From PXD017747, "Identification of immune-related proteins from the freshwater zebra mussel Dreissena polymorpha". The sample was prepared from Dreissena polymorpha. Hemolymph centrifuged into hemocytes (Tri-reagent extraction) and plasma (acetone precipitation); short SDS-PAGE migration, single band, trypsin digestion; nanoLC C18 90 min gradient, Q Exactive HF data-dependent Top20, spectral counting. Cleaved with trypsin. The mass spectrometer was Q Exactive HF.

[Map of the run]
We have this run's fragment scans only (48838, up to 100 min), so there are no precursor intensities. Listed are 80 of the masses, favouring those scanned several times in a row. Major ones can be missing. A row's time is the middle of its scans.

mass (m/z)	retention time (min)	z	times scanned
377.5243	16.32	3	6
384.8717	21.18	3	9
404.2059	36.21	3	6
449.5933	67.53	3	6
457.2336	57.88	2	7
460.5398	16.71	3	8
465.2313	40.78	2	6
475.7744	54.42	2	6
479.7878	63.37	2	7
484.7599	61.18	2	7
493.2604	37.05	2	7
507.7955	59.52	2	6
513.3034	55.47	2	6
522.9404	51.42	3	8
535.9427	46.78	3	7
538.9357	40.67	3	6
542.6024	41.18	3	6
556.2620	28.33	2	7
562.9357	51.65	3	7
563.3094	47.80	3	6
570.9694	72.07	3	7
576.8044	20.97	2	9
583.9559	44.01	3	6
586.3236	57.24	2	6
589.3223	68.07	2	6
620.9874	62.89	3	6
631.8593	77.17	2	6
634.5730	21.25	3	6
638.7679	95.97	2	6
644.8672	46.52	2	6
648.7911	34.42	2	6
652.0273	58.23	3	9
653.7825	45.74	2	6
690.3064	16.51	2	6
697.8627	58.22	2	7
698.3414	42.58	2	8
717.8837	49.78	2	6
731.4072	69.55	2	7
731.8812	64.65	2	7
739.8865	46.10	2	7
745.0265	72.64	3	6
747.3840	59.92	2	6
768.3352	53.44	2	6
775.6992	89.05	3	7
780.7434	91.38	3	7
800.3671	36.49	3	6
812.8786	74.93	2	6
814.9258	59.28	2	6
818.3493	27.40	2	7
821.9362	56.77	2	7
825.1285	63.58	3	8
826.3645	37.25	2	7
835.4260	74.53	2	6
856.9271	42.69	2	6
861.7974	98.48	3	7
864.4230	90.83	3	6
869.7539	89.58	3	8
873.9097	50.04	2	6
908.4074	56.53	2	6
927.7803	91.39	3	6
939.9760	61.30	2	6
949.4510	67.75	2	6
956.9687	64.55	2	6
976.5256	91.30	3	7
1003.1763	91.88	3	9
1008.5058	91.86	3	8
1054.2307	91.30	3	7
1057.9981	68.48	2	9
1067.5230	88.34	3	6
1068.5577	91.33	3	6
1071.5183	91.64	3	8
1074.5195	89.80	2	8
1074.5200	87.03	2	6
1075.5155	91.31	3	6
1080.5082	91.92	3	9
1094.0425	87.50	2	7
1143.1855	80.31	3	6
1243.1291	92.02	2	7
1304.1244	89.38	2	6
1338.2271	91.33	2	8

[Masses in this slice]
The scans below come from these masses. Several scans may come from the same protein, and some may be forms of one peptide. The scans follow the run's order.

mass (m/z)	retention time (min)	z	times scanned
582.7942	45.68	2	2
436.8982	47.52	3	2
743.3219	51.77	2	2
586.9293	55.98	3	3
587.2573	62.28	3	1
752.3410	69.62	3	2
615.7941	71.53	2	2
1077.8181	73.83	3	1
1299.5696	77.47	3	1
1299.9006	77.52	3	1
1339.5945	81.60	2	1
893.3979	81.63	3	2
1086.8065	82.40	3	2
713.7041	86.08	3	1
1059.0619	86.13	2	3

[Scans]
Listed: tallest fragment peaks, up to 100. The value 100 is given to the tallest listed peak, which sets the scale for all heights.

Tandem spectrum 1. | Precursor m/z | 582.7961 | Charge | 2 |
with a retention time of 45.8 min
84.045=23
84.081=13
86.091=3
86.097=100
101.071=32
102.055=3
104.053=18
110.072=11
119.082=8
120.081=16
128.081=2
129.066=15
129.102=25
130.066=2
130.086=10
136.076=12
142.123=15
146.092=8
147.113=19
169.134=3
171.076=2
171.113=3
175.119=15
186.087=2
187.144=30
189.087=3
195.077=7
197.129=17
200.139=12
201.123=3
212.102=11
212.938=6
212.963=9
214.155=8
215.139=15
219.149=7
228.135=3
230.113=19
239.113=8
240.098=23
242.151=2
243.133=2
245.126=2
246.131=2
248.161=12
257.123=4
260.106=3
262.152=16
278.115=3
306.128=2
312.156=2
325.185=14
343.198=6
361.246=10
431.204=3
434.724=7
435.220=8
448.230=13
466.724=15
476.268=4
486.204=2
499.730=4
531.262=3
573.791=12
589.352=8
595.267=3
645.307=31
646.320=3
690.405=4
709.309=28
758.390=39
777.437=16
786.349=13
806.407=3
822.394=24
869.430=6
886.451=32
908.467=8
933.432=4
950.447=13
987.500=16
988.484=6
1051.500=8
Top candidate: ITQLNM(ox)WSR [99%]
From: Sushi, von Willebrand factor type A, EGF and pentraxin domain-containing protein 1 (DPMN_082738, A0A9D3Y9T2)
Marked peaks: [(84.045, "Q-NH3 immonium"), (86.097, "L/I immonium"), (101.071, "Q immonium"), (104.053, "M immonium"), (175.119, "y1+"), (187.144, "a2+"), (197.129, "b2-H2O+"), (215.139, "b2+"), (245.126, "y2-NH3+"), (262.152, "y2+"), (325.185, "b3-H2O+"), (343.198, "b3+"), (431.204, "y3-NH3+"), (448.230, "y3+"), (466.724, "y7-H2O++"), (573.791, "parent-H2O++"), (595.267, "y4+"), (645.307, "y5-CH4SO+"), (709.309, "y5+"), (758.390, "y6-CH4SO+"), (822.394, "y6+"), (886.451, "y7-CH4SO+"), (933.432, "y7-NH3+"), (950.447, "y7+"), (987.500, "y8-CH4SO+"), (1051.500, "y8+")]

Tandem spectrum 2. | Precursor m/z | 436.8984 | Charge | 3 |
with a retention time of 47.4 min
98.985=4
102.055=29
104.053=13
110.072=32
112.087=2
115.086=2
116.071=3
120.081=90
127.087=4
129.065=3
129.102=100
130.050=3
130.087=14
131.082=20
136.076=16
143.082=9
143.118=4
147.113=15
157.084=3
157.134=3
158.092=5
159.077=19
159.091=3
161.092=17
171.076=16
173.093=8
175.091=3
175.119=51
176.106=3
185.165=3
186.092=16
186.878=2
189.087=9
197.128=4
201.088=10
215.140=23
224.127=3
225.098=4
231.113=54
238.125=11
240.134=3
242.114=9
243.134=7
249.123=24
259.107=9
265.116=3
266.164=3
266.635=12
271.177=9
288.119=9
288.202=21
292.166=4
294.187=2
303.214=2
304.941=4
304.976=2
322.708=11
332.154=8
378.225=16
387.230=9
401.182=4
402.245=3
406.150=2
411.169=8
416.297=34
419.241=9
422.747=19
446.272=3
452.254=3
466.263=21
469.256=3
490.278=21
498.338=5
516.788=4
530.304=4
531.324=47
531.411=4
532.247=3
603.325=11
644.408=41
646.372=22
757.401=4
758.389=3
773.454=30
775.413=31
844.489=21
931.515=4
Top candidate: EFTSAEIDKLR [99%]
From: Sushi, von Willebrand factor type A, EGF and pentraxin domain-containing protein 1 (DPMN_082738, A0A9D3Y9T2)
Marked peaks: [(102.055, "a1+"), (112.087, "R-NH3 immonium"), (120.081, "F immonium"), (131.082, "int. SA-CO"), (158.092, "y1-NH3+"), (159.077, "int. SA"), (161.092, "int. TS-CO"), (171.076, "int. TS-H2O"), (173.093, "int. AE-CO"), (175.119, "y1+"), (189.087, "int. TS"), (201.088, "int. AE"), (215.140, "int. EI-CO"), (243.134, "int. EI"), (249.123, "a2+"), (259.107, "b2-H2O+"), (266.164, "y4++"), (271.177, "y2-NH3+"), (288.119, "int. SAE"), (288.202, "y2+"), (322.708, "y5++"), (378.225, "y6-H2O++"), (387.230, "y6++"), (416.297, "y3+"), (422.747, "y7++"), (466.263, "y8++"), (516.788, "y9++"), (531.324, "y4+"), (644.408, "y5+"), (773.454, "y6+"), (844.489, "y7+"), (931.515, "y8+")]

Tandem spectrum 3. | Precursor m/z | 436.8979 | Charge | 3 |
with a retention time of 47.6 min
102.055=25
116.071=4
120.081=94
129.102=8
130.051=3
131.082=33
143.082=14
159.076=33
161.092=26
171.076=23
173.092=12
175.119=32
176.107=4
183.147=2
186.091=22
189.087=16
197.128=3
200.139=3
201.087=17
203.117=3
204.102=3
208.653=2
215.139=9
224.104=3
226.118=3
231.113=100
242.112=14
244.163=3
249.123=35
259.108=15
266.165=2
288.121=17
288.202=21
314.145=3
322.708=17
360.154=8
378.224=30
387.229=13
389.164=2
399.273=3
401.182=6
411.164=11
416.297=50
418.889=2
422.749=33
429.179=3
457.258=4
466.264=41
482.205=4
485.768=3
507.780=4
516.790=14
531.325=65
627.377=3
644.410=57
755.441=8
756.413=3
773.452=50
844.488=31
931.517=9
Same precursor as scan 2 and at about the same time. Shared peaks include that scan's y5++, y6+, y6++, y7+, y7++, y8+, y8++ and y9++.
Top candidate: EFTSAEIDKLR [99%]
From: Sushi, von Willebrand factor type A, EGF and pentraxin domain-containing protein 1 (DPMN_082738, A0A9D3Y9T2)
Marked peaks: [(102.055, "a1+"), (120.081, "F immonium"), (131.082, "int. SA-CO"), (159.076, "int. SA"), (161.092, "int. TS-CO"), (171.076, "int. TS-H2O"), (173.092, "int. AE-CO"), (175.119, "y1+"), (189.087, "int. TS"), (200.139, "y3-NH3++"), (201.087, "int. AE"), (208.653, "y3++"), (249.123, "a2+"), (259.108, "b2-H2O+"), (266.165, "y4++"), (288.121, "int. SAE"), (288.202, "y2+"), (322.708, "y5++"), (360.154, "b3-H2O+"), (378.224, "y6-H2O++"), (387.229, "y6++"), (389.164, "int. TSAE"), (399.273, "y3-NH3+"), (416.297, "y3+"), (422.749, "y7++"), (457.258, "y8-H2O++"), (466.264, "y8++"), (507.780, "y9-H2O++"), (516.790, "y9++"), (531.325, "y4+"), (627.377, "y5-NH3+"), (644.410, "y5+"), (755.441, "y6-H2O+"), (773.452, "y6+"), (844.488, "y7+"), (931.517, "y8+")]

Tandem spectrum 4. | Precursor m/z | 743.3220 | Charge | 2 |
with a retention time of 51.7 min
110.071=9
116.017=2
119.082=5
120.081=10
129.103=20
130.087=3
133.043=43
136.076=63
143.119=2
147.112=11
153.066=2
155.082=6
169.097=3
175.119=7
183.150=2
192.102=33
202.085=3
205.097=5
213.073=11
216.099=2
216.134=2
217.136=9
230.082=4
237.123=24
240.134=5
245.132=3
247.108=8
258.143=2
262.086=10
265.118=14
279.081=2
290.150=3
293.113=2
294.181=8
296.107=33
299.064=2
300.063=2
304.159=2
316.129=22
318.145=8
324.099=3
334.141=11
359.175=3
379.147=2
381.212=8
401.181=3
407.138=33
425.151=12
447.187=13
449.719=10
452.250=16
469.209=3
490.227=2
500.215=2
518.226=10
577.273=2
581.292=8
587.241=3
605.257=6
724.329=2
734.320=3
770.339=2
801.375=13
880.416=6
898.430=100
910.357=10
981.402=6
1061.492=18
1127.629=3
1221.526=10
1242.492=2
Top candidate: YTC(cam)YPGYEASFK [99%]
From: Sushi, von Willebrand factor type A, EGF and pentraxin domain-containing protein 1 (DPMN_082738, A0A9D3Y9T2)
Marked peaks: [(120.081, "F immonium"), (129.103, "y1-H2O+"), (130.087, "y1-NH3+"), (133.043, "C(cam) immonium"), (136.076, "Y immonium"), (147.112, "y1+"), (155.082, "int. PG"), (237.123, "a2+"), (247.108, "b2-H2O+"), (262.086, "int. TC(cam)"), (265.118, "b2+"), (293.113, "int. YE"), (294.181, "y2+"), (296.107, "int. C(cam)Y-CO"), (318.145, "int. YPG"), (324.099, "int. C(cam)Y"), (381.212, "y3+"), (407.138, "b3-H2O+"), (425.151, "b3+"), (447.187, "int. PGYE"), (449.719, "y8++"), (452.250, "y4+"), (518.226, "int. PGYEA"), (581.292, "y5+"), (605.257, "int. PGYEAS"), (734.320, "parent-H2O++"), (801.375, "y7+"), (880.416, "y8-H2O+"), (898.430, "y8+"), (1061.492, "y9+"), (1221.526, "y10+")]

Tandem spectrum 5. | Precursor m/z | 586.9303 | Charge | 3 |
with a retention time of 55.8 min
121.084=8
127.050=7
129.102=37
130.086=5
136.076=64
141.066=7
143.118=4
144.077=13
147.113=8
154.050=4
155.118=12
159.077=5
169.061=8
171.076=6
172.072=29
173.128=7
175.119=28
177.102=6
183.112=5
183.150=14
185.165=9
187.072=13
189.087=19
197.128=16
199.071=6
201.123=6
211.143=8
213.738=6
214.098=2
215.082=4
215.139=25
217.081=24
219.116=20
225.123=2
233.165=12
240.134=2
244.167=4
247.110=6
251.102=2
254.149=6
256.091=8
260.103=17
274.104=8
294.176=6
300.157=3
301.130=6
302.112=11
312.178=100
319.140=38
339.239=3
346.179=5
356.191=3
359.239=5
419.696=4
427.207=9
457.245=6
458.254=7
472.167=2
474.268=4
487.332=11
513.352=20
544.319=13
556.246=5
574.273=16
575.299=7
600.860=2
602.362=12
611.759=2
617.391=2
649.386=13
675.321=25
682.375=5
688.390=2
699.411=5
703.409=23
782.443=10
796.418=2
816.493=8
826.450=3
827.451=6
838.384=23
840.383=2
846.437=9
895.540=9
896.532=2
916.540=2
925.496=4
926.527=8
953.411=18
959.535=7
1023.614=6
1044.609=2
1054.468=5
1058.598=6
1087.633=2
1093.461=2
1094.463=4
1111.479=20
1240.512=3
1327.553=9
Top candidate: NGFISEGTDYTFDHR [99%]
From: Sushi, von Willebrand factor type A, EGF and pentraxin domain-containing protein 1 (DPMN_082738, A0A9D3Y9T2)
Marked peaks: [(136.076, "Y immonium"), (141.066, "int. GT-H2O"), (144.077, "a2+"), (159.077, "int. GT"), (172.072, "b2+"), (173.128, "int. IS-CO"), (175.119, "y1+"), (183.112, "int. IS-H2O"), (189.087, "int. SE-CO"), (199.071, "int. SE-H2O"), (201.123, "int. IS"), (217.081, "int. SE"), (256.091, "int. SEG-H2O"), (274.104, "int. SEG"), (301.130, "b3-H2O+"), (302.112, "b3-NH3+"), (312.178, "y2+"), (319.140, "b3+"), (419.696, "y6++"), (427.207, "y3+"), (556.246, "y9++"), (574.273, "y4+"), (611.759, "y10-H2O++"), (675.321, "y5+"), (838.384, "y6+"), (953.411, "y7+"), (1054.468, "y8+"), (1093.461, "y9-H2O+"), (1094.463, "y9-NH3+"), (1111.479, "y9+"), (1240.512, "y10+"), (1327.553, "y11+")]
Probably mixed in: EGIYPIKIM(ox)ADLRPK (3+), giving y1+ 147.113, b2+ 187.072, y2+ 244.167, b3+ 300.157, y4+ 513.352, y6+ 699.411, y8+ 959.535, y9+ 1087.633

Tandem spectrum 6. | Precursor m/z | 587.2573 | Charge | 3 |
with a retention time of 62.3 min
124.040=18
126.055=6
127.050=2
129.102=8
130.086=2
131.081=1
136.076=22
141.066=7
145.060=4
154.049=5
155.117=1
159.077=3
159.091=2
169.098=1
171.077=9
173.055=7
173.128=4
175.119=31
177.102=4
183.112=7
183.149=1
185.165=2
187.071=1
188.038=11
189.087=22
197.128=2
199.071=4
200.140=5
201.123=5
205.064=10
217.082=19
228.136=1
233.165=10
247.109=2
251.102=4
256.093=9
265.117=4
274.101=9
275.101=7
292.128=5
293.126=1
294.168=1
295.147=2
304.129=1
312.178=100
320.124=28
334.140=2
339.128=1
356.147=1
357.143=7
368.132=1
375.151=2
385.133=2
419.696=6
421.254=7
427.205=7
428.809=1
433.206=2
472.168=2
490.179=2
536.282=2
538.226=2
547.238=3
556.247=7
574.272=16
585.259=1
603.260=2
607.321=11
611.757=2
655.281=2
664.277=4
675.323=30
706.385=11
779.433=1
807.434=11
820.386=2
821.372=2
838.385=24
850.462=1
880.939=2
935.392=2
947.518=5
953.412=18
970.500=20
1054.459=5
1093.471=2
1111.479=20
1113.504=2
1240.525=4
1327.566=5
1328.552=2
Relative to scan 5, this peptide measures about 0.98 Da heavier. Shared peaks include scan 5's y6+, y6++, y7+, y8+, y9+, y9++, y10+ and y11+. Shifted by that mass: scan 5's b2+ to 173.055, b3+ to 320.124.
Top candidate: N(deam)GFISEGTDYTFDHR [98%]
From: Sushi, von Willebrand factor type A, EGF and pentraxin domain-containing protein 1 (DPMN_082738, A0A9D3Y9T2)
Marked peaks: [(131.081, "int. GT-CO"), (136.076, "Y immonium"), (141.066, "int. GT-H2O"), (145.060, "a2+"), (159.077, "int. GT"), (173.055, "b2+"), (173.128, "int. IS-CO"), (175.119, "y1+"), (183.112, "int. IS-H2O"), (187.071, "int. EG"), (189.087, "int. SE-CO"), (199.071, "int. SE-H2O"), (201.123, "int. IS"), (217.082, "int. SE"), (247.109, "int. YT-H2O"), (256.093, "int. SEG-H2O"), (265.117, "int. YT"), (274.101, "int. SEG"), (292.128, "a3+"), (294.168, "y2-H2O+"), (312.178, "y2+"), (320.124, "b3+"), (375.151, "int. SEGT"), (419.696, "y6++"), (427.205, "y3+"), (433.206, "b4+"), (547.238, "y9-H2O++"), (556.247, "y9++"), (574.272, "y4+"), (611.757, "y10-H2O++"), (655.281, "y11-H2O++"), (664.277, "y11++"), (675.323, "y5+"), (838.385, "y6+"), (935.392, "y7-H2O+"), (953.412, "y7+"), (1054.459, "y8+"), (1093.471, "y9-H2O+"), (1111.479, "y9+"), (1240.525, "y10+"), (1327.566, "y11+")]

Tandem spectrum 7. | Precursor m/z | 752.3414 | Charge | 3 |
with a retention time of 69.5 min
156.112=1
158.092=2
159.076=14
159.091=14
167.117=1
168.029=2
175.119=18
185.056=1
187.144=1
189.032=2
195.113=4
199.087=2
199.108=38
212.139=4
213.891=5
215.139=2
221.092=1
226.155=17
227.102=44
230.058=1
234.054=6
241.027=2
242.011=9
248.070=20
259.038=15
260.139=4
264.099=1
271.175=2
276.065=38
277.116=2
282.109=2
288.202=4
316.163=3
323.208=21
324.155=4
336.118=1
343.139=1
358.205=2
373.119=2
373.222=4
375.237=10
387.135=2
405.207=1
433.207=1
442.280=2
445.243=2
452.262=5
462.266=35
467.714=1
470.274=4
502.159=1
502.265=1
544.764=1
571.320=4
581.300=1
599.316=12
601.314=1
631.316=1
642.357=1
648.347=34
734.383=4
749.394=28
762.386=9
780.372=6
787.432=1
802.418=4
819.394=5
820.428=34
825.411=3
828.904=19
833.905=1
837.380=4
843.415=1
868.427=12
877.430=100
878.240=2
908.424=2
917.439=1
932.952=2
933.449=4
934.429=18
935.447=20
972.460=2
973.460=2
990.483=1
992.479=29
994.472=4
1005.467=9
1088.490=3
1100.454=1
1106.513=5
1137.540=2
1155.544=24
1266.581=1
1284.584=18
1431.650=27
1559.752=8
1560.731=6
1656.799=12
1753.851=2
Top candidate: DC(cam)PEPPKFEYGDATWSSLR [99%]
From: Sushi, von Willebrand factor type A, EGF and pentraxin domain-containing protein 1 (DPMN_082738, A0A9D3Y9T2)
Marked peaks: [(158.092, "y1-NH3+"), (159.091, "W immonium"), (167.117, "int. PP-CO"), (175.119, "y1+"), (195.113, "int. PP"), (199.108, "int. PE-CO"), (221.092, "int. YG"), (226.155, "int. PK"), (227.102, "int. PE"), (248.070, "a2+"), (271.175, "y2-NH3+"), (276.065, "b2+"), (277.116, "int. FE"), (288.202, "y2+"), (316.163, "y5-NH3++"), (323.208, "int. PPK"), (324.155, "int. PEP"), (336.118, "int. YGD"), (358.205, "y3-NH3+"), (373.119, "b3+"), (373.222, "int. PKF"), (375.237, "y3+"), (387.135, "int. C(cam)PE"), (445.243, "y4-NH3+"), (462.266, "y4+"), (470.274, "int. PPKF"), (502.159, "b4+"), (502.265, "int. PKFE"), (599.316, "int. PPKFE"), (631.316, "y5-NH3+"), (648.347, "y5+"), (749.394, "y6+"), (762.386, "int. PPKFEY"), (780.372, "y13++"), (802.418, "y7-H2O+"), (820.428, "y7+"), (828.904, "y14++"), (868.427, "y15-H2O++"), (877.430, "y15++"), (917.439, "y8-H2O+"), (932.952, "y16-H2O++"), (933.449, "y16-H2O++ isotope"), (990.483, "y17++"), (992.479, "y9+"), (1137.540, "y10-H2O+"), (1155.544, "y10+"), (1266.581, "y11-H2O+"), (1284.584, "y11+"), (1431.650, "y12+"), (1559.752, "y13+"), (1656.799, "y14+"), (1753.851, "y15+")]

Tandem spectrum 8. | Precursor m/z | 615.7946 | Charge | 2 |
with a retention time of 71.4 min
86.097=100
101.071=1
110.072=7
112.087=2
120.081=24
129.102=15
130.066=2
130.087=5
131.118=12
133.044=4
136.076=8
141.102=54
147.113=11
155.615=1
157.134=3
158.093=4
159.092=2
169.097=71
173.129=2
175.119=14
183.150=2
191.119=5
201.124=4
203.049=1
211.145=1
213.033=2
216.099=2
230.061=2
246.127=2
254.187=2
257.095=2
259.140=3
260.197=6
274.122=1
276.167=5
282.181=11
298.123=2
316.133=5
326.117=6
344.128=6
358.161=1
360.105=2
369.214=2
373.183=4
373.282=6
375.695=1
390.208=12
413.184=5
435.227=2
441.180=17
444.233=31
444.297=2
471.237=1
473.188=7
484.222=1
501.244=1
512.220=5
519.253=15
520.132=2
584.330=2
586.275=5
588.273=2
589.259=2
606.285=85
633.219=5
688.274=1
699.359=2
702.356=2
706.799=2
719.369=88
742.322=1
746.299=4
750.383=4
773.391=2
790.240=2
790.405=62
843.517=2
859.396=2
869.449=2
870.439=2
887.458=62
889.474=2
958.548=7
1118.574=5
Top candidate: C(pyrocam)SIPALSENTR [75%]
From: Sushi, von Willebrand factor type A, EGF and pentraxin domain-containing protein 1 (DPMN_082738, A0A9D3Y9T2), if the peptide is right
Marked peaks: [(86.097, "L/I immonium"), (112.087, "R-NH3 immonium"), (141.102, "int. PA-CO"), (158.093, "y1-NH3+"), (169.097, "int. PA"), (173.129, "int. SI-CO"), (175.119, "y1+"), (183.150, "int. IP-CO"), (201.124, "int. SI"), (203.049, "a2+"), (211.145, "int. IP"), (213.033, "b2-H2O+"), (216.099, "int. NT"), (259.140, "y2-NH3+"), (276.167, "y2+"), (282.181, "int. IPA"), (316.133, "a3+"), (326.117, "b3-H2O+"), (344.128, "b3+"), (369.214, "int. SIPA"), (373.183, "y3-NH3+"), (390.208, "y3+"), (413.184, "a4+"), (435.227, "y8-H2O++"), (441.180, "b4+"), (444.233, "y8++"), (484.222, "a5+"), (501.244, "y4-H2O+"), (512.220, "b5+"), (519.253, "y4+"), (588.273, "y5-H2O+"), (589.259, "y5-NH3+"), (606.285, "y5+"), (719.369, "y6+"), (790.405, "y7+"), (869.449, "y8-H2O+"), (870.439, "y8-NH3+"), (887.458, "y8+")]

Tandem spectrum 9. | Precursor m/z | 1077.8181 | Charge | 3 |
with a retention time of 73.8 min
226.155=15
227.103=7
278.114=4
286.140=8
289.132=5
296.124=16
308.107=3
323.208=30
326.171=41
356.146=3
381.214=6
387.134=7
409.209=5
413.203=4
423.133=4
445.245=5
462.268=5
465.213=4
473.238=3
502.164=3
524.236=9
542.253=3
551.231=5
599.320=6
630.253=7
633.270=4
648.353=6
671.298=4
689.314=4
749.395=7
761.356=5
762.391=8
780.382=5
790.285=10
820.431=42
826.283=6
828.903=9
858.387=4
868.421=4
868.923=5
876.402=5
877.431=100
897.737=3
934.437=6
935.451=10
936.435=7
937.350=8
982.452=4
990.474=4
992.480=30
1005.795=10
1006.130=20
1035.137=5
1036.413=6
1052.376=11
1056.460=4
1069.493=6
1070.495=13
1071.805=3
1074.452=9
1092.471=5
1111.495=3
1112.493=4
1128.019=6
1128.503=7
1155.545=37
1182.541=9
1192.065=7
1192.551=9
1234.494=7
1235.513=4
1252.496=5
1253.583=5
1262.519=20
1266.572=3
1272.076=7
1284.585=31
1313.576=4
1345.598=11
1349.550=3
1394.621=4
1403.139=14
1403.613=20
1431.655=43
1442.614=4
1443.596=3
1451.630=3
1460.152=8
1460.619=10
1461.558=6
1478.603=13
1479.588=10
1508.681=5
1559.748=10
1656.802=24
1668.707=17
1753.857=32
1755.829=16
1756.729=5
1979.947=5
Against scan 7, this peptide measures about 976.43 Da heavier. Shared peaks include that scan's y12+, y13+, y13++, y14+, y14++, y15+, y15++ and y17++. Moved by the same mass: scan 7's b2+ to 1252.496 (b10+ here), b3+ to 1349.550 (b11+ here), b4+ to 1478.603 (b12+ here).
Top candidate: ESPIDFC(cam)KDC(cam)PEPPKFEYGDATWSSLR [99%]
From: Sushi, von Willebrand factor type A, EGF and pentraxin domain-containing protein 1 (DPMN_082738, A0A9D3Y9T2)
Marked peaks: [(226.155, "int. PK"), (227.103, "int. PE"), (286.140, "a3+"), (289.132, "int. C(cam)K"), (296.124, "b3-H2O+"), (308.107, "int. FC(cam)"), (323.208, "int. PPK"), (326.171, "int. PID"), (387.134, "int. C(cam)PE"), (409.209, "b4-H2O+"), (413.203, "int. SPID"), (423.133, "int. DFC(cam)"), (445.245, "y4-NH3+"), (462.268, "y4+"), (473.238, "int. PIDF"), (524.236, "b5-H2O+"), (551.231, "int. DFC(cam)K"), (599.320, "int. PPKFE"), (633.270, "int. PIDFC(cam)"), (648.353, "y5+"), (671.298, "b6-H2O+"), (689.314, "b6+"), (749.395, "y6+"), (780.382, "y13++"), (820.431, "y7+"), (828.903, "y14++"), (868.421, "y15-H2O++"), (868.923, "y15-NH3++"), (877.431, "y15++"), (935.451, "y8+"), (990.474, "y17++"), (992.480, "y9+"), (1005.795, "y25+++"), (1006.130, "y25+++ isotope"), (1070.495, "y18++"), (1071.805, "parent-H2O+++"), (1074.452, "b9-H2O+"), (1092.471, "b9+"), (1128.019, "y19++"), (1155.545, "y10+"), (1192.065, "y20++"), (1234.494, "b10-H2O+"), (1252.496, "b10+"), (1266.572, "y11-H2O+"), (1272.076, "y21++"), (1284.585, "y11+"), (1345.598, "y22++"), (1349.550, "b11+"), (1431.655, "y12+"), (1461.558, "b12-NH3+"), (1478.603, "b12+"), (1559.748, "y13+"), (1656.802, "y14+"), (1753.857, "y15+"), (1979.947, "y17+")]

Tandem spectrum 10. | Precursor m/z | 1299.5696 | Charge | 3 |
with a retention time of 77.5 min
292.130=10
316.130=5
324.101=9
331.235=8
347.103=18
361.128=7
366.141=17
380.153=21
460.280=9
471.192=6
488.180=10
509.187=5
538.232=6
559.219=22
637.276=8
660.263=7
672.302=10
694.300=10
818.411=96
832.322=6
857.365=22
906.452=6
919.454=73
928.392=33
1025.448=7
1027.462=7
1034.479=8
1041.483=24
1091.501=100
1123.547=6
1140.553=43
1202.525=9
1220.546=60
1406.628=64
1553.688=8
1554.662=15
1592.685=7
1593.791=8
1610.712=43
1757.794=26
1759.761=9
Top candidate: FSC(cam)NKGYALVGSDTQYC(cam)GEFGFWEGDTPTC(cam)EAIK selected as M+2 [98%]
From: Sushi, von Willebrand factor type A, EGF and pentraxin domain-containing protein 1 (DPMN_082738, A0A9D3Y9T2)
Marked peaks: [(292.130, "int. QY"), (316.130, "int. WE"), (324.101, "int. YC(cam)"), (331.235, "y3+"), (347.103, "int. C(cam)GE"), (460.280, "y4+"), (488.180, "int. WEGD"), (509.187, "b4+"), (559.219, "int. PTC(cam)EA"), (637.276, "b5+"), (672.302, "int. PTC(cam)EAI"), (694.300, "b6+"), (818.411, "y7+"), (857.365, "b7+"), (919.454, "y8+"), (928.392, "b8+"), (1034.479, "y9+"), (1041.483, "b9+"), (1091.501, "y10+"), (1140.553, "b10+"), (1202.525, "y11-H2O+"), (1220.546, "y11+"), (1406.628, "y12+"), (1553.688, "y13+"), (1592.685, "y14-H2O+"), (1610.712, "y14+"), (1757.794, "y15+")]

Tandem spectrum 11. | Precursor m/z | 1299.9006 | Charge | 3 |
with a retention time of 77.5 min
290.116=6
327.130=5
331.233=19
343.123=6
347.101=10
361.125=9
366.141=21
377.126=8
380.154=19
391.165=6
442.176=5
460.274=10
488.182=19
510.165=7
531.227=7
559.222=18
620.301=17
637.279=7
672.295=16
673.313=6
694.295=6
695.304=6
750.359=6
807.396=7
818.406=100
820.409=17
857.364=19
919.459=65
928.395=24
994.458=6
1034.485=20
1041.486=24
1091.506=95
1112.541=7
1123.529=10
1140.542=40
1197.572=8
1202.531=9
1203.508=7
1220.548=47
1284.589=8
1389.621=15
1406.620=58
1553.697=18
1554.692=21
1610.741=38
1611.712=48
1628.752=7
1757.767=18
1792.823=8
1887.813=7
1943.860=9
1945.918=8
Top candidate: FSC(cam)NKGYALVGSDTQYC(cam)GEFGFWEGDTPTC(cam)EAIK selected as M+3 [98%]
From: Sushi, von Willebrand factor type A, EGF and pentraxin domain-containing protein 1 (DPMN_082738, A0A9D3Y9T2)
Marked peaks: [(331.233, "y3+"), (347.101, "int. C(cam)GE"), (377.126, "b3-H2O+"), (460.274, "y4+"), (488.182, "int. PTC(cam)E"), (510.165, "int. YC(cam)GE"), (559.222, "int. PTC(cam)EA"), (620.301, "y5+"), (637.279, "b5+"), (694.295, "b6+"), (695.304, "y12-NH3++"), (818.406, "y7+"), (857.364, "b7+"), (919.459, "y8+"), (928.395, "b8+"), (1034.485, "y9+"), (1041.486, "b9+"), (1091.506, "y10+"), (1123.529, "b10-NH3+"), (1140.542, "b10+"), (1197.572, "b11+"), (1202.531, "y11-H2O+"), (1203.508, "y11-NH3+"), (1220.548, "y11+"), (1284.589, "b12+"), (1389.621, "y12-NH3+"), (1406.620, "y12+"), (1553.697, "y13+"), (1554.692, "y13+ isotope"), (1610.741, "y14+"), (1611.712, "b15-NH3+"), (1628.752, "b15+"), (1757.767, "y15+"), (1943.860, "y17+")]

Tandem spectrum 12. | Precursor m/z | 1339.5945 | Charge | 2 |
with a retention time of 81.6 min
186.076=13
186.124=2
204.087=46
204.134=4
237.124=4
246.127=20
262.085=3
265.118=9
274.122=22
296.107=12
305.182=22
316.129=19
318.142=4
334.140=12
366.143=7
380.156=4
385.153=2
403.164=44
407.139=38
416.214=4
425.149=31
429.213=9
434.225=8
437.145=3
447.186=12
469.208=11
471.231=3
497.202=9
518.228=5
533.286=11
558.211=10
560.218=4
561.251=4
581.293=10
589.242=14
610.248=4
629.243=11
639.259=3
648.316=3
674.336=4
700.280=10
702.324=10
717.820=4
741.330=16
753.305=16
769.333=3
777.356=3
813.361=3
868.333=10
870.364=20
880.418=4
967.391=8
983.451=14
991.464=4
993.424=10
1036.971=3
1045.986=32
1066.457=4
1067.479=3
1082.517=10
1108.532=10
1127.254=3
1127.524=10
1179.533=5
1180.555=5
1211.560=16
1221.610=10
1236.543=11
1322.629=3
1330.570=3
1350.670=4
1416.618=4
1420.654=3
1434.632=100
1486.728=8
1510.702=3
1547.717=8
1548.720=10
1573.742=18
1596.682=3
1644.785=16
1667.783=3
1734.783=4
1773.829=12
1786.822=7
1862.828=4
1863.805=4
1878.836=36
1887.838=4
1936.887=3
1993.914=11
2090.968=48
Relative to scan 4, the neutral mass is about 1192.54 Da heavier. Recurring here: that scan's b2+ and b3+. Shifted by that mass: scan 4's y2+ to 1486.728 (y12+ here), y3+ to 1573.742 (y13+ here), y4+ to 1644.785 (y14+ here), y5+ to 1773.829 (y15+ here), y7+ to 1993.914 (y17+ here).
Top candidate: YTC(cam)YPGYEASFKEVIEC(cam)FETGK [99%]
From: Sushi, von Willebrand factor type A, EGF and pentraxin domain-containing protein 1 (DPMN_082738, A0A9D3Y9T2)
Marked peaks: [(186.124, "y2-H2O+"), (204.134, "y2+"), (237.124, "a2+"), (265.118, "b2+"), (305.182, "y3+"), (318.142, "int. YPG"), (385.153, "int. IEC(cam)-H2O"), (403.164, "int. IEC(cam)"), (407.139, "b3-H2O+"), (416.214, "y4-H2O+"), (425.149, "b3+"), (434.225, "y4+"), (437.145, "int. EC(cam)F"), (447.186, "int. PGYE"), (518.228, "int. PGYEA"), (581.293, "y5+"), (741.330, "y6+"), (870.364, "y7+"), (983.451, "y8+"), (1036.971, "y18-H2O++"), (1045.986, "y18++"), (1082.517, "y9+"), (1127.524, "y19++"), (1211.560, "y10+"), (1322.629, "y11-NH3+"), (1330.570, "parent-H2O++"), (1486.728, "y12+"), (1573.742, "y13+"), (1596.682, "b13+"), (1644.785, "y14+"), (1773.829, "y15+"), (1936.887, "y16+"), (1993.914, "y17+"), (2090.968, "y18+")]

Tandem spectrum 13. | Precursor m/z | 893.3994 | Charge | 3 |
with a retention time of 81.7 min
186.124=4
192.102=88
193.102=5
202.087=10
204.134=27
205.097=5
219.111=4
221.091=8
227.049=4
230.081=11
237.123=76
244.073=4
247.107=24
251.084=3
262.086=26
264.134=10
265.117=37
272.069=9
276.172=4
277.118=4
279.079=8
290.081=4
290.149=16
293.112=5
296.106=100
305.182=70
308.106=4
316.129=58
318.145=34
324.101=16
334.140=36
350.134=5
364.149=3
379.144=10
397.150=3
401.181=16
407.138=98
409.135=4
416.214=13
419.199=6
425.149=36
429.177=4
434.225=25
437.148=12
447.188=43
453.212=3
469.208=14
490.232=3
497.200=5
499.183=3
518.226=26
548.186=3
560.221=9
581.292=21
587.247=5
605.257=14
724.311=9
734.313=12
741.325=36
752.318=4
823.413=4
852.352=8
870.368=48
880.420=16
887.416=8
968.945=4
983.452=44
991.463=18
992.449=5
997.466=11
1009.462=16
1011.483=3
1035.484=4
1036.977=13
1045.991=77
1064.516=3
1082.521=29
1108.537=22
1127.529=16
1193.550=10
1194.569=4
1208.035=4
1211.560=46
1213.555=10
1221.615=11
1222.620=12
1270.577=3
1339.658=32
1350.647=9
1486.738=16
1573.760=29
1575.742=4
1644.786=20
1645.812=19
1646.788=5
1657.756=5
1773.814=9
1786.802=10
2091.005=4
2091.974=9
Same neutral mass as scan 12, at another charge and at about the same time. Shared peaks include scan 12's y8+, y9+, y10+, y12+, y13+, y14+, y18++ and y19++.
Top candidate: YTC(cam)YPGYEASFKEVIEC(cam)FETGK [99%]
From: Sushi, von Willebrand factor type A, EGF and pentraxin domain-containing protein 1 (DPMN_082738, A0A9D3Y9T2)
Marked peaks: [(186.124, "y2-H2O+"), (204.134, "y2+"), (221.091, "int. GY"), (237.123, "a2+"), (244.073, "int. TC(cam)-H2O"), (247.107, "b2-H2O+"), (262.086, "int. TC(cam)"), (265.117, "b2+"), (272.069, "int. EC(cam)-H2O"), (276.172, "int. FK"), (277.118, "int. FE"), (290.081, "int. EC(cam)"), (293.112, "int. YE"), (296.106, "int. C(cam)Y-CO"), (305.182, "y3+"), (308.106, "int. C(cam)F"), (318.145, "int. YPG"), (324.101, "int. C(cam)Y"), (350.134, "int. GYE"), (364.149, "int. YEA"), (397.150, "a3+"), (407.138, "b3-H2O+"), (416.214, "y4-H2O+"), (425.149, "b3+"), (434.225, "y4+"), (437.148, "int. EC(cam)F"), (447.188, "int. PGYE"), (518.226, "int. PGYEA"), (581.292, "y5+"), (605.257, "int. PGYEAS"), (734.313, "b12++"), (741.325, "y6+"), (852.352, "y7-H2O+"), (870.368, "y7+"), (887.416, "y15++"), (968.945, "y16++"), (983.452, "y8+"), (997.466, "y17++"), (1036.977, "y18-H2O++"), (1045.991, "y18++"), (1064.516, "y9-H2O+"), (1082.521, "y9+"), (1127.529, "y19++"), (1193.550, "y10-H2O+"), (1211.560, "y10+"), (1339.658, "y11+"), (1486.738, "y12+"), (1573.760, "y13+"), (1644.786, "y14+")]

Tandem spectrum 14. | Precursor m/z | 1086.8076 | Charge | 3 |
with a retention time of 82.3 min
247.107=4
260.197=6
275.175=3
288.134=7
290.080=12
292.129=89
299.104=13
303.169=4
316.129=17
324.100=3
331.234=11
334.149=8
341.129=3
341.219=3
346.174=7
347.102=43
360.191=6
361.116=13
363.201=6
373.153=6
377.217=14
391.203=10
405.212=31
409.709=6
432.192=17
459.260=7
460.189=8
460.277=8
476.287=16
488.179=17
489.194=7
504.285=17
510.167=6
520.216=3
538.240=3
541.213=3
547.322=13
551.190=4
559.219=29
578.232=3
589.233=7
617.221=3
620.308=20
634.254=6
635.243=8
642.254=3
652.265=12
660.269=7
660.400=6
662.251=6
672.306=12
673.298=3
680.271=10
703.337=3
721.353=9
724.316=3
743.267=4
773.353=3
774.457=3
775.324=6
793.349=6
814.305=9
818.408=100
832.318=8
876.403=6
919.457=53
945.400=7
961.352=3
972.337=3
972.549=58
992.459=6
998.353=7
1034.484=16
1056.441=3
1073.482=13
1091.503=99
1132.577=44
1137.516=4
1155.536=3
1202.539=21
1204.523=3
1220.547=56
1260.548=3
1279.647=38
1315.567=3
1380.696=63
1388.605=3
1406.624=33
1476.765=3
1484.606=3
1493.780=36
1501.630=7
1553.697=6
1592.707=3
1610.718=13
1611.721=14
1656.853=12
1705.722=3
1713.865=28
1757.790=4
Top candidate: GYALVGSDTQYC(cam)GEFGFWEGDTPTC(cam)EAIK [99%]
From: Sushi, von Willebrand factor type A, EGF and pentraxin domain-containing protein 1 (DPMN_082738, A0A9D3Y9T2)
Marked peaks: [(260.197, "y2+"), (288.134, "int. WE-CO"), (290.080, "int. C(cam)E"), (292.129, "b3+"), (316.129, "int. WE"), (324.100, "int. YC(cam)"), (331.234, "y3+"), (341.219, "int. ALVG"), (347.102, "int. C(cam)GE"), (361.116, "int. C(cam)EA"), (373.153, "int. WEG"), (377.217, "a4+"), (405.212, "b4+"), (409.709, "y7++"), (460.189, "int. TPTC(cam)"), (460.277, "y4+"), (476.287, "a5+"), (488.179, "int. WEGD"), (504.285, "b5+"), (510.167, "int. YC(cam)GE"), (520.216, "int. GFWE"), (559.219, "int. PTC(cam)EA"), (620.308, "y5+"), (672.306, "int. PTC(cam)EAI"), (721.353, "y6+"), (818.408, "y7+"), (919.457, "y8+"), (1034.484, "y9+"), (1091.503, "y10+"), (1137.516, "b11-H2O+"), (1155.536, "b11+"), (1202.539, "y11-H2O+"), (1220.547, "y11+"), (1315.567, "b12+"), (1388.605, "y12-H2O+"), (1406.624, "y12+"), (1484.606, "b14-NH3+"), (1501.630, "b14+"), (1553.697, "y13+"), (1592.707, "y14-H2O+"), (1610.718, "y14+"), (1611.721, "y14+ isotope"), (1705.722, "b16+"), (1757.790, "y15+")]

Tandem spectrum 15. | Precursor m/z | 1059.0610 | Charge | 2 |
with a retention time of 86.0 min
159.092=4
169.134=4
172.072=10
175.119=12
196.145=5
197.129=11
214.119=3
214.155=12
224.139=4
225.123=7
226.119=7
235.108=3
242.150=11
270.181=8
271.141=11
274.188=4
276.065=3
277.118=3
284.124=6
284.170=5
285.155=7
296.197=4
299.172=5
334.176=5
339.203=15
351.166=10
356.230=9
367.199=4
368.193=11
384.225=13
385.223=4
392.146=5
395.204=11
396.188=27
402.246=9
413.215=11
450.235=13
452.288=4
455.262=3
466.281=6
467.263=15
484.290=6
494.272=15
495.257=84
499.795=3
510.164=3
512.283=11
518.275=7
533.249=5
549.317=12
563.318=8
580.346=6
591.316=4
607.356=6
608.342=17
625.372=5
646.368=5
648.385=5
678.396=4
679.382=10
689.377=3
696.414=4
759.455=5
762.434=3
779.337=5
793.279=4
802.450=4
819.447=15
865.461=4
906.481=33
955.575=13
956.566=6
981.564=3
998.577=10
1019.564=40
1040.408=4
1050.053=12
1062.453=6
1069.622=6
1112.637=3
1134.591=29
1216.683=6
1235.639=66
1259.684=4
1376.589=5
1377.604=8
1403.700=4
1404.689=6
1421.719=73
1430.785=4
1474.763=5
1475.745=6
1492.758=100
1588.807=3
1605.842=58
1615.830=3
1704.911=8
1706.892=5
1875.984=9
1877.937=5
Top candidate: QLGNVIAWTDISGNVFGAVR [99%]
From: Sushi, von Willebrand factor type A, EGF and pentraxin domain-containing protein 1 (DPMN_082738, A0A9D3Y9T2)
Marked peaks: [(159.092, "W immonium"), (172.072, "int. GN"), (175.119, "y1+"), (214.119, "int. NV"), (214.155, "a2+"), (224.139, "b2-H2O+"), (225.123, "b2-NH3+"), (242.150, "b2+"), (271.141, "int. GNV"), (274.188, "y2+"), (285.155, "int. LGN"), (299.172, "b3+"), (384.225, "int. LGNV"), (385.223, "y4-NH3+"), (395.204, "b4-H2O+"), (396.188, "b4-NH3+"), (402.246, "y4+"), (413.215, "b4+"), (484.290, "a5+"), (494.272, "b5-H2O+"), (495.257, "b5-NH3+"), (512.283, "b5+"), (549.317, "y5+"), (607.356, "b6-H2O+"), (608.342, "b6-NH3+"), (625.372, "b6+"), (648.385, "y6+"), (678.396, "b7-H2O+"), (679.382, "b7-NH3+"), (762.434, "y7+"), (819.447, "y8+"), (865.461, "b8-NH3+"), (906.481, "y9+"), (1019.564, "y10+"), (1050.053, "parent-H2O++"), (1134.591, "y11+"), (1235.639, "y12+"), (1403.700, "y13-H2O+"), (1404.689, "y13-NH3+"), (1421.719, "y13+"), (1492.758, "y14+"), (1588.807, "y15-NH3+"), (1605.842, "y15+"), (1704.911, "y16+"), (1875.984, "y18+")]

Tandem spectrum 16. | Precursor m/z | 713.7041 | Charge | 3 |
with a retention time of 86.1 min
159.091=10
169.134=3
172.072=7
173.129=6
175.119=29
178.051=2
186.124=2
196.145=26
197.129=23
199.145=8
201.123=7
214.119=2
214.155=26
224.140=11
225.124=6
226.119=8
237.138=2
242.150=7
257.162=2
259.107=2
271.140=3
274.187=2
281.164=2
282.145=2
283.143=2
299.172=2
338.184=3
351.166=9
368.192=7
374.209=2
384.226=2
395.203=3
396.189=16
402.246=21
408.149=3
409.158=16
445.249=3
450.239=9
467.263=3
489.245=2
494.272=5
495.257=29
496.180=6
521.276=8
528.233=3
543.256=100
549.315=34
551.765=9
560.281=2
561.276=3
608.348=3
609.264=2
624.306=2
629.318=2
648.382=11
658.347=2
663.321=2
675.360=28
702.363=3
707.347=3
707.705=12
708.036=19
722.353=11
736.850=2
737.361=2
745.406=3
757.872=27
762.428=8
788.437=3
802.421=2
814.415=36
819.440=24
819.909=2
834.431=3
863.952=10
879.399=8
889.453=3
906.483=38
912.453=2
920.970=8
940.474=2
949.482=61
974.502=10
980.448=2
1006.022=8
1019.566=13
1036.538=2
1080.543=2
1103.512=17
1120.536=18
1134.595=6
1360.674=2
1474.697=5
Relative to scan 15, the neutral mass is about 21.98 Da heavier. Shared peaks include scan 15's y2+, y4+, y5+, y6+, y7+, y8+, y9+ and y10+.
Top candidate: QLGNVIAWTDISGNVFGAVR, carrying a sodium ion in place of a proton (+21.982 Da) at an undetermined site [90%]
From: Sushi, von Willebrand factor type A, EGF and pentraxin domain-containing protein 1 (DPMN_082738, A0A9D3Y9T2)
Marked peaks: [(159.091, "W immonium"), (172.072, "int. GN"), (173.129, "int. IS-CO"), (175.119, "y1+"), (186.124, "int. NV-CO"), (201.123, "int. IS"), (214.119, "int. NV"), (214.155, "a2+"), (224.140, "b2-H2O+"), (225.124, "b2-NH3+"), (242.150, "b2+"), (257.162, "y2-NH3+"), (271.140, "int. GNV"), (274.187, "y2+"), (281.164, "b3-H2O+"), (282.145, "b3-NH3+"), (299.172, "b3+"), (384.226, "int. LGNV"), (395.203, "b4-H2O+"), (396.189, "b4-NH3+"), (402.246, "y4+"), (494.272, "b5-H2O+"), (495.257, "b5-NH3+"), (496.180, "int. AWTD(na)"), (549.315, "y5+"), (629.318, "y12++"), (648.382, "y6+"), (707.705, "parent-H2O+++"), (708.036, "parent-H2O+++ isotope"), (722.353, "y13++"), (745.406, "y7-NH3+"), (757.872, "y14++"), (762.428, "y7+"), (802.421, "y8-NH3+"), (814.415, "y15++"), (819.440, "y8+"), (863.952, "y16++"), (889.453, "y9-NH3+"), (906.483, "y9+"), (912.453, "y17-NH3++"), (920.970, "y17++"), (940.474, "y18-H2O++"), (949.482, "y18++"), (1006.022, "y19++"), (1019.566, "y10+"), (1103.512, "b10-NH3+"), (1120.536, "b10+"), (1474.697, "b14-NH3+")]

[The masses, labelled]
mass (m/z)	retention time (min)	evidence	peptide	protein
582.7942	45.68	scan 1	ITQLNM(ox)WSR	Sushi, von Willebrand factor type A, EGF and pentraxin domain-containing protein 1 (A0A9D3Y9T2)
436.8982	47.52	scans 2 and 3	EFTSAEIDKLR	Sushi, von Willebrand factor type A, EGF and pentraxin domain-containing protein 1 (A0A9D3Y9T2)
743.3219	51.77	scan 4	YTC(cam)YPGYEASFK	Sushi, von Willebrand factor type A, EGF and pentraxin domain-containing protein 1 (A0A9D3Y9T2)
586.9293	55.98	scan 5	NGFISEGTDYTFDHR	Sushi, von Willebrand factor type A, EGF and pentraxin domain-containing protein 1 (A0A9D3Y9T2)
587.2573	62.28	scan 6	N(deam)GFISEGTDYTFDHR	Sushi, von Willebrand factor type A, EGF and pentraxin domain-containing protein 1 (A0A9D3Y9T2)
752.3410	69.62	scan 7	DC(cam)PEPPKFEYGDATWSSLR	Sushi, von Willebrand factor type A, EGF and pentraxin domain-containing protein 1 (A0A9D3Y9T2)
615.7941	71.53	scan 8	C(pyrocam)SIPALSENTR (uncertain)	Sushi, von Willebrand factor type A, EGF and pentraxin domain-containing protein 1 (A0A9D3Y9T2), if the peptide is right
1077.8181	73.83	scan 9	ESPIDFC(cam)KDC(cam)PEPPKFEYGDATWSSLR	Sushi, von Willebrand factor type A, EGF and pentraxin domain-containing protein 1 (A0A9D3Y9T2)
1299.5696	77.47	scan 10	FSC(cam)NKGYALVGSDTQYC(cam)GEFGFWEGDTPTC(cam)EAIK selected as M+2	Sushi, von Willebrand factor type A, EGF and pentraxin domain-containing protein 1 (A0A9D3Y9T2)
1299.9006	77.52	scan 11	FSC(cam)NKGYALVGSDTQYC(cam)GEFGFWEGDTPTC(cam)EAIK selected as M+3	Sushi, von Willebrand factor type A, EGF and pentraxin domain-containing protein 1 (A0A9D3Y9T2)
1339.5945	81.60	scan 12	YTC(cam)YPGYEASFKEVIEC(cam)FETGK	Sushi, von Willebrand factor type A, EGF and pentraxin domain-containing protein 1 (A0A9D3Y9T2)
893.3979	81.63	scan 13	YTC(cam)YPGYEASFKEVIEC(cam)FETGK	Sushi, von Willebrand factor type A, EGF and pentraxin domain-containing protein 1 (A0A9D3Y9T2)
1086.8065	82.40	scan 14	GYALVGSDTQYC(cam)GEFGFWEGDTPTC(cam)EAIK	Sushi, von Willebrand factor type A, EGF and pentraxin domain-containing protein 1 (A0A9D3Y9T2)
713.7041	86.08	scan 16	QLGNVIAWTDISGNVFGAVR with a sodium ion in place of a proton (+21.982 Da); the site is not settled	Sushi, von Willebrand factor type A, EGF and pentraxin domain-containing protein 1 (A0A9D3Y9T2)
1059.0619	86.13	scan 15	QLGNVIAWTDISGNVFGAVR	Sushi, von Willebrand factor type A, EGF and pentraxin domain-containing protein 1 (A0A9D3Y9T2)

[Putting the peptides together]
- Scans 1, 2, 3, 4, 5, 6, 7, 9, 10, 11, 12, 13, 14, 15 and 16: 10 peptides of Sushi, von Willebrand factor type A, EGF and pentraxin domain-containing protein 1 (DPMN_082738, A0A9D3Y9T2). These scans cover residues 1542-1561, 1567-1613, 1664-1678, 1681-1714 and 1869-1890 of its 3661 residues. Scan 8 may belong here too.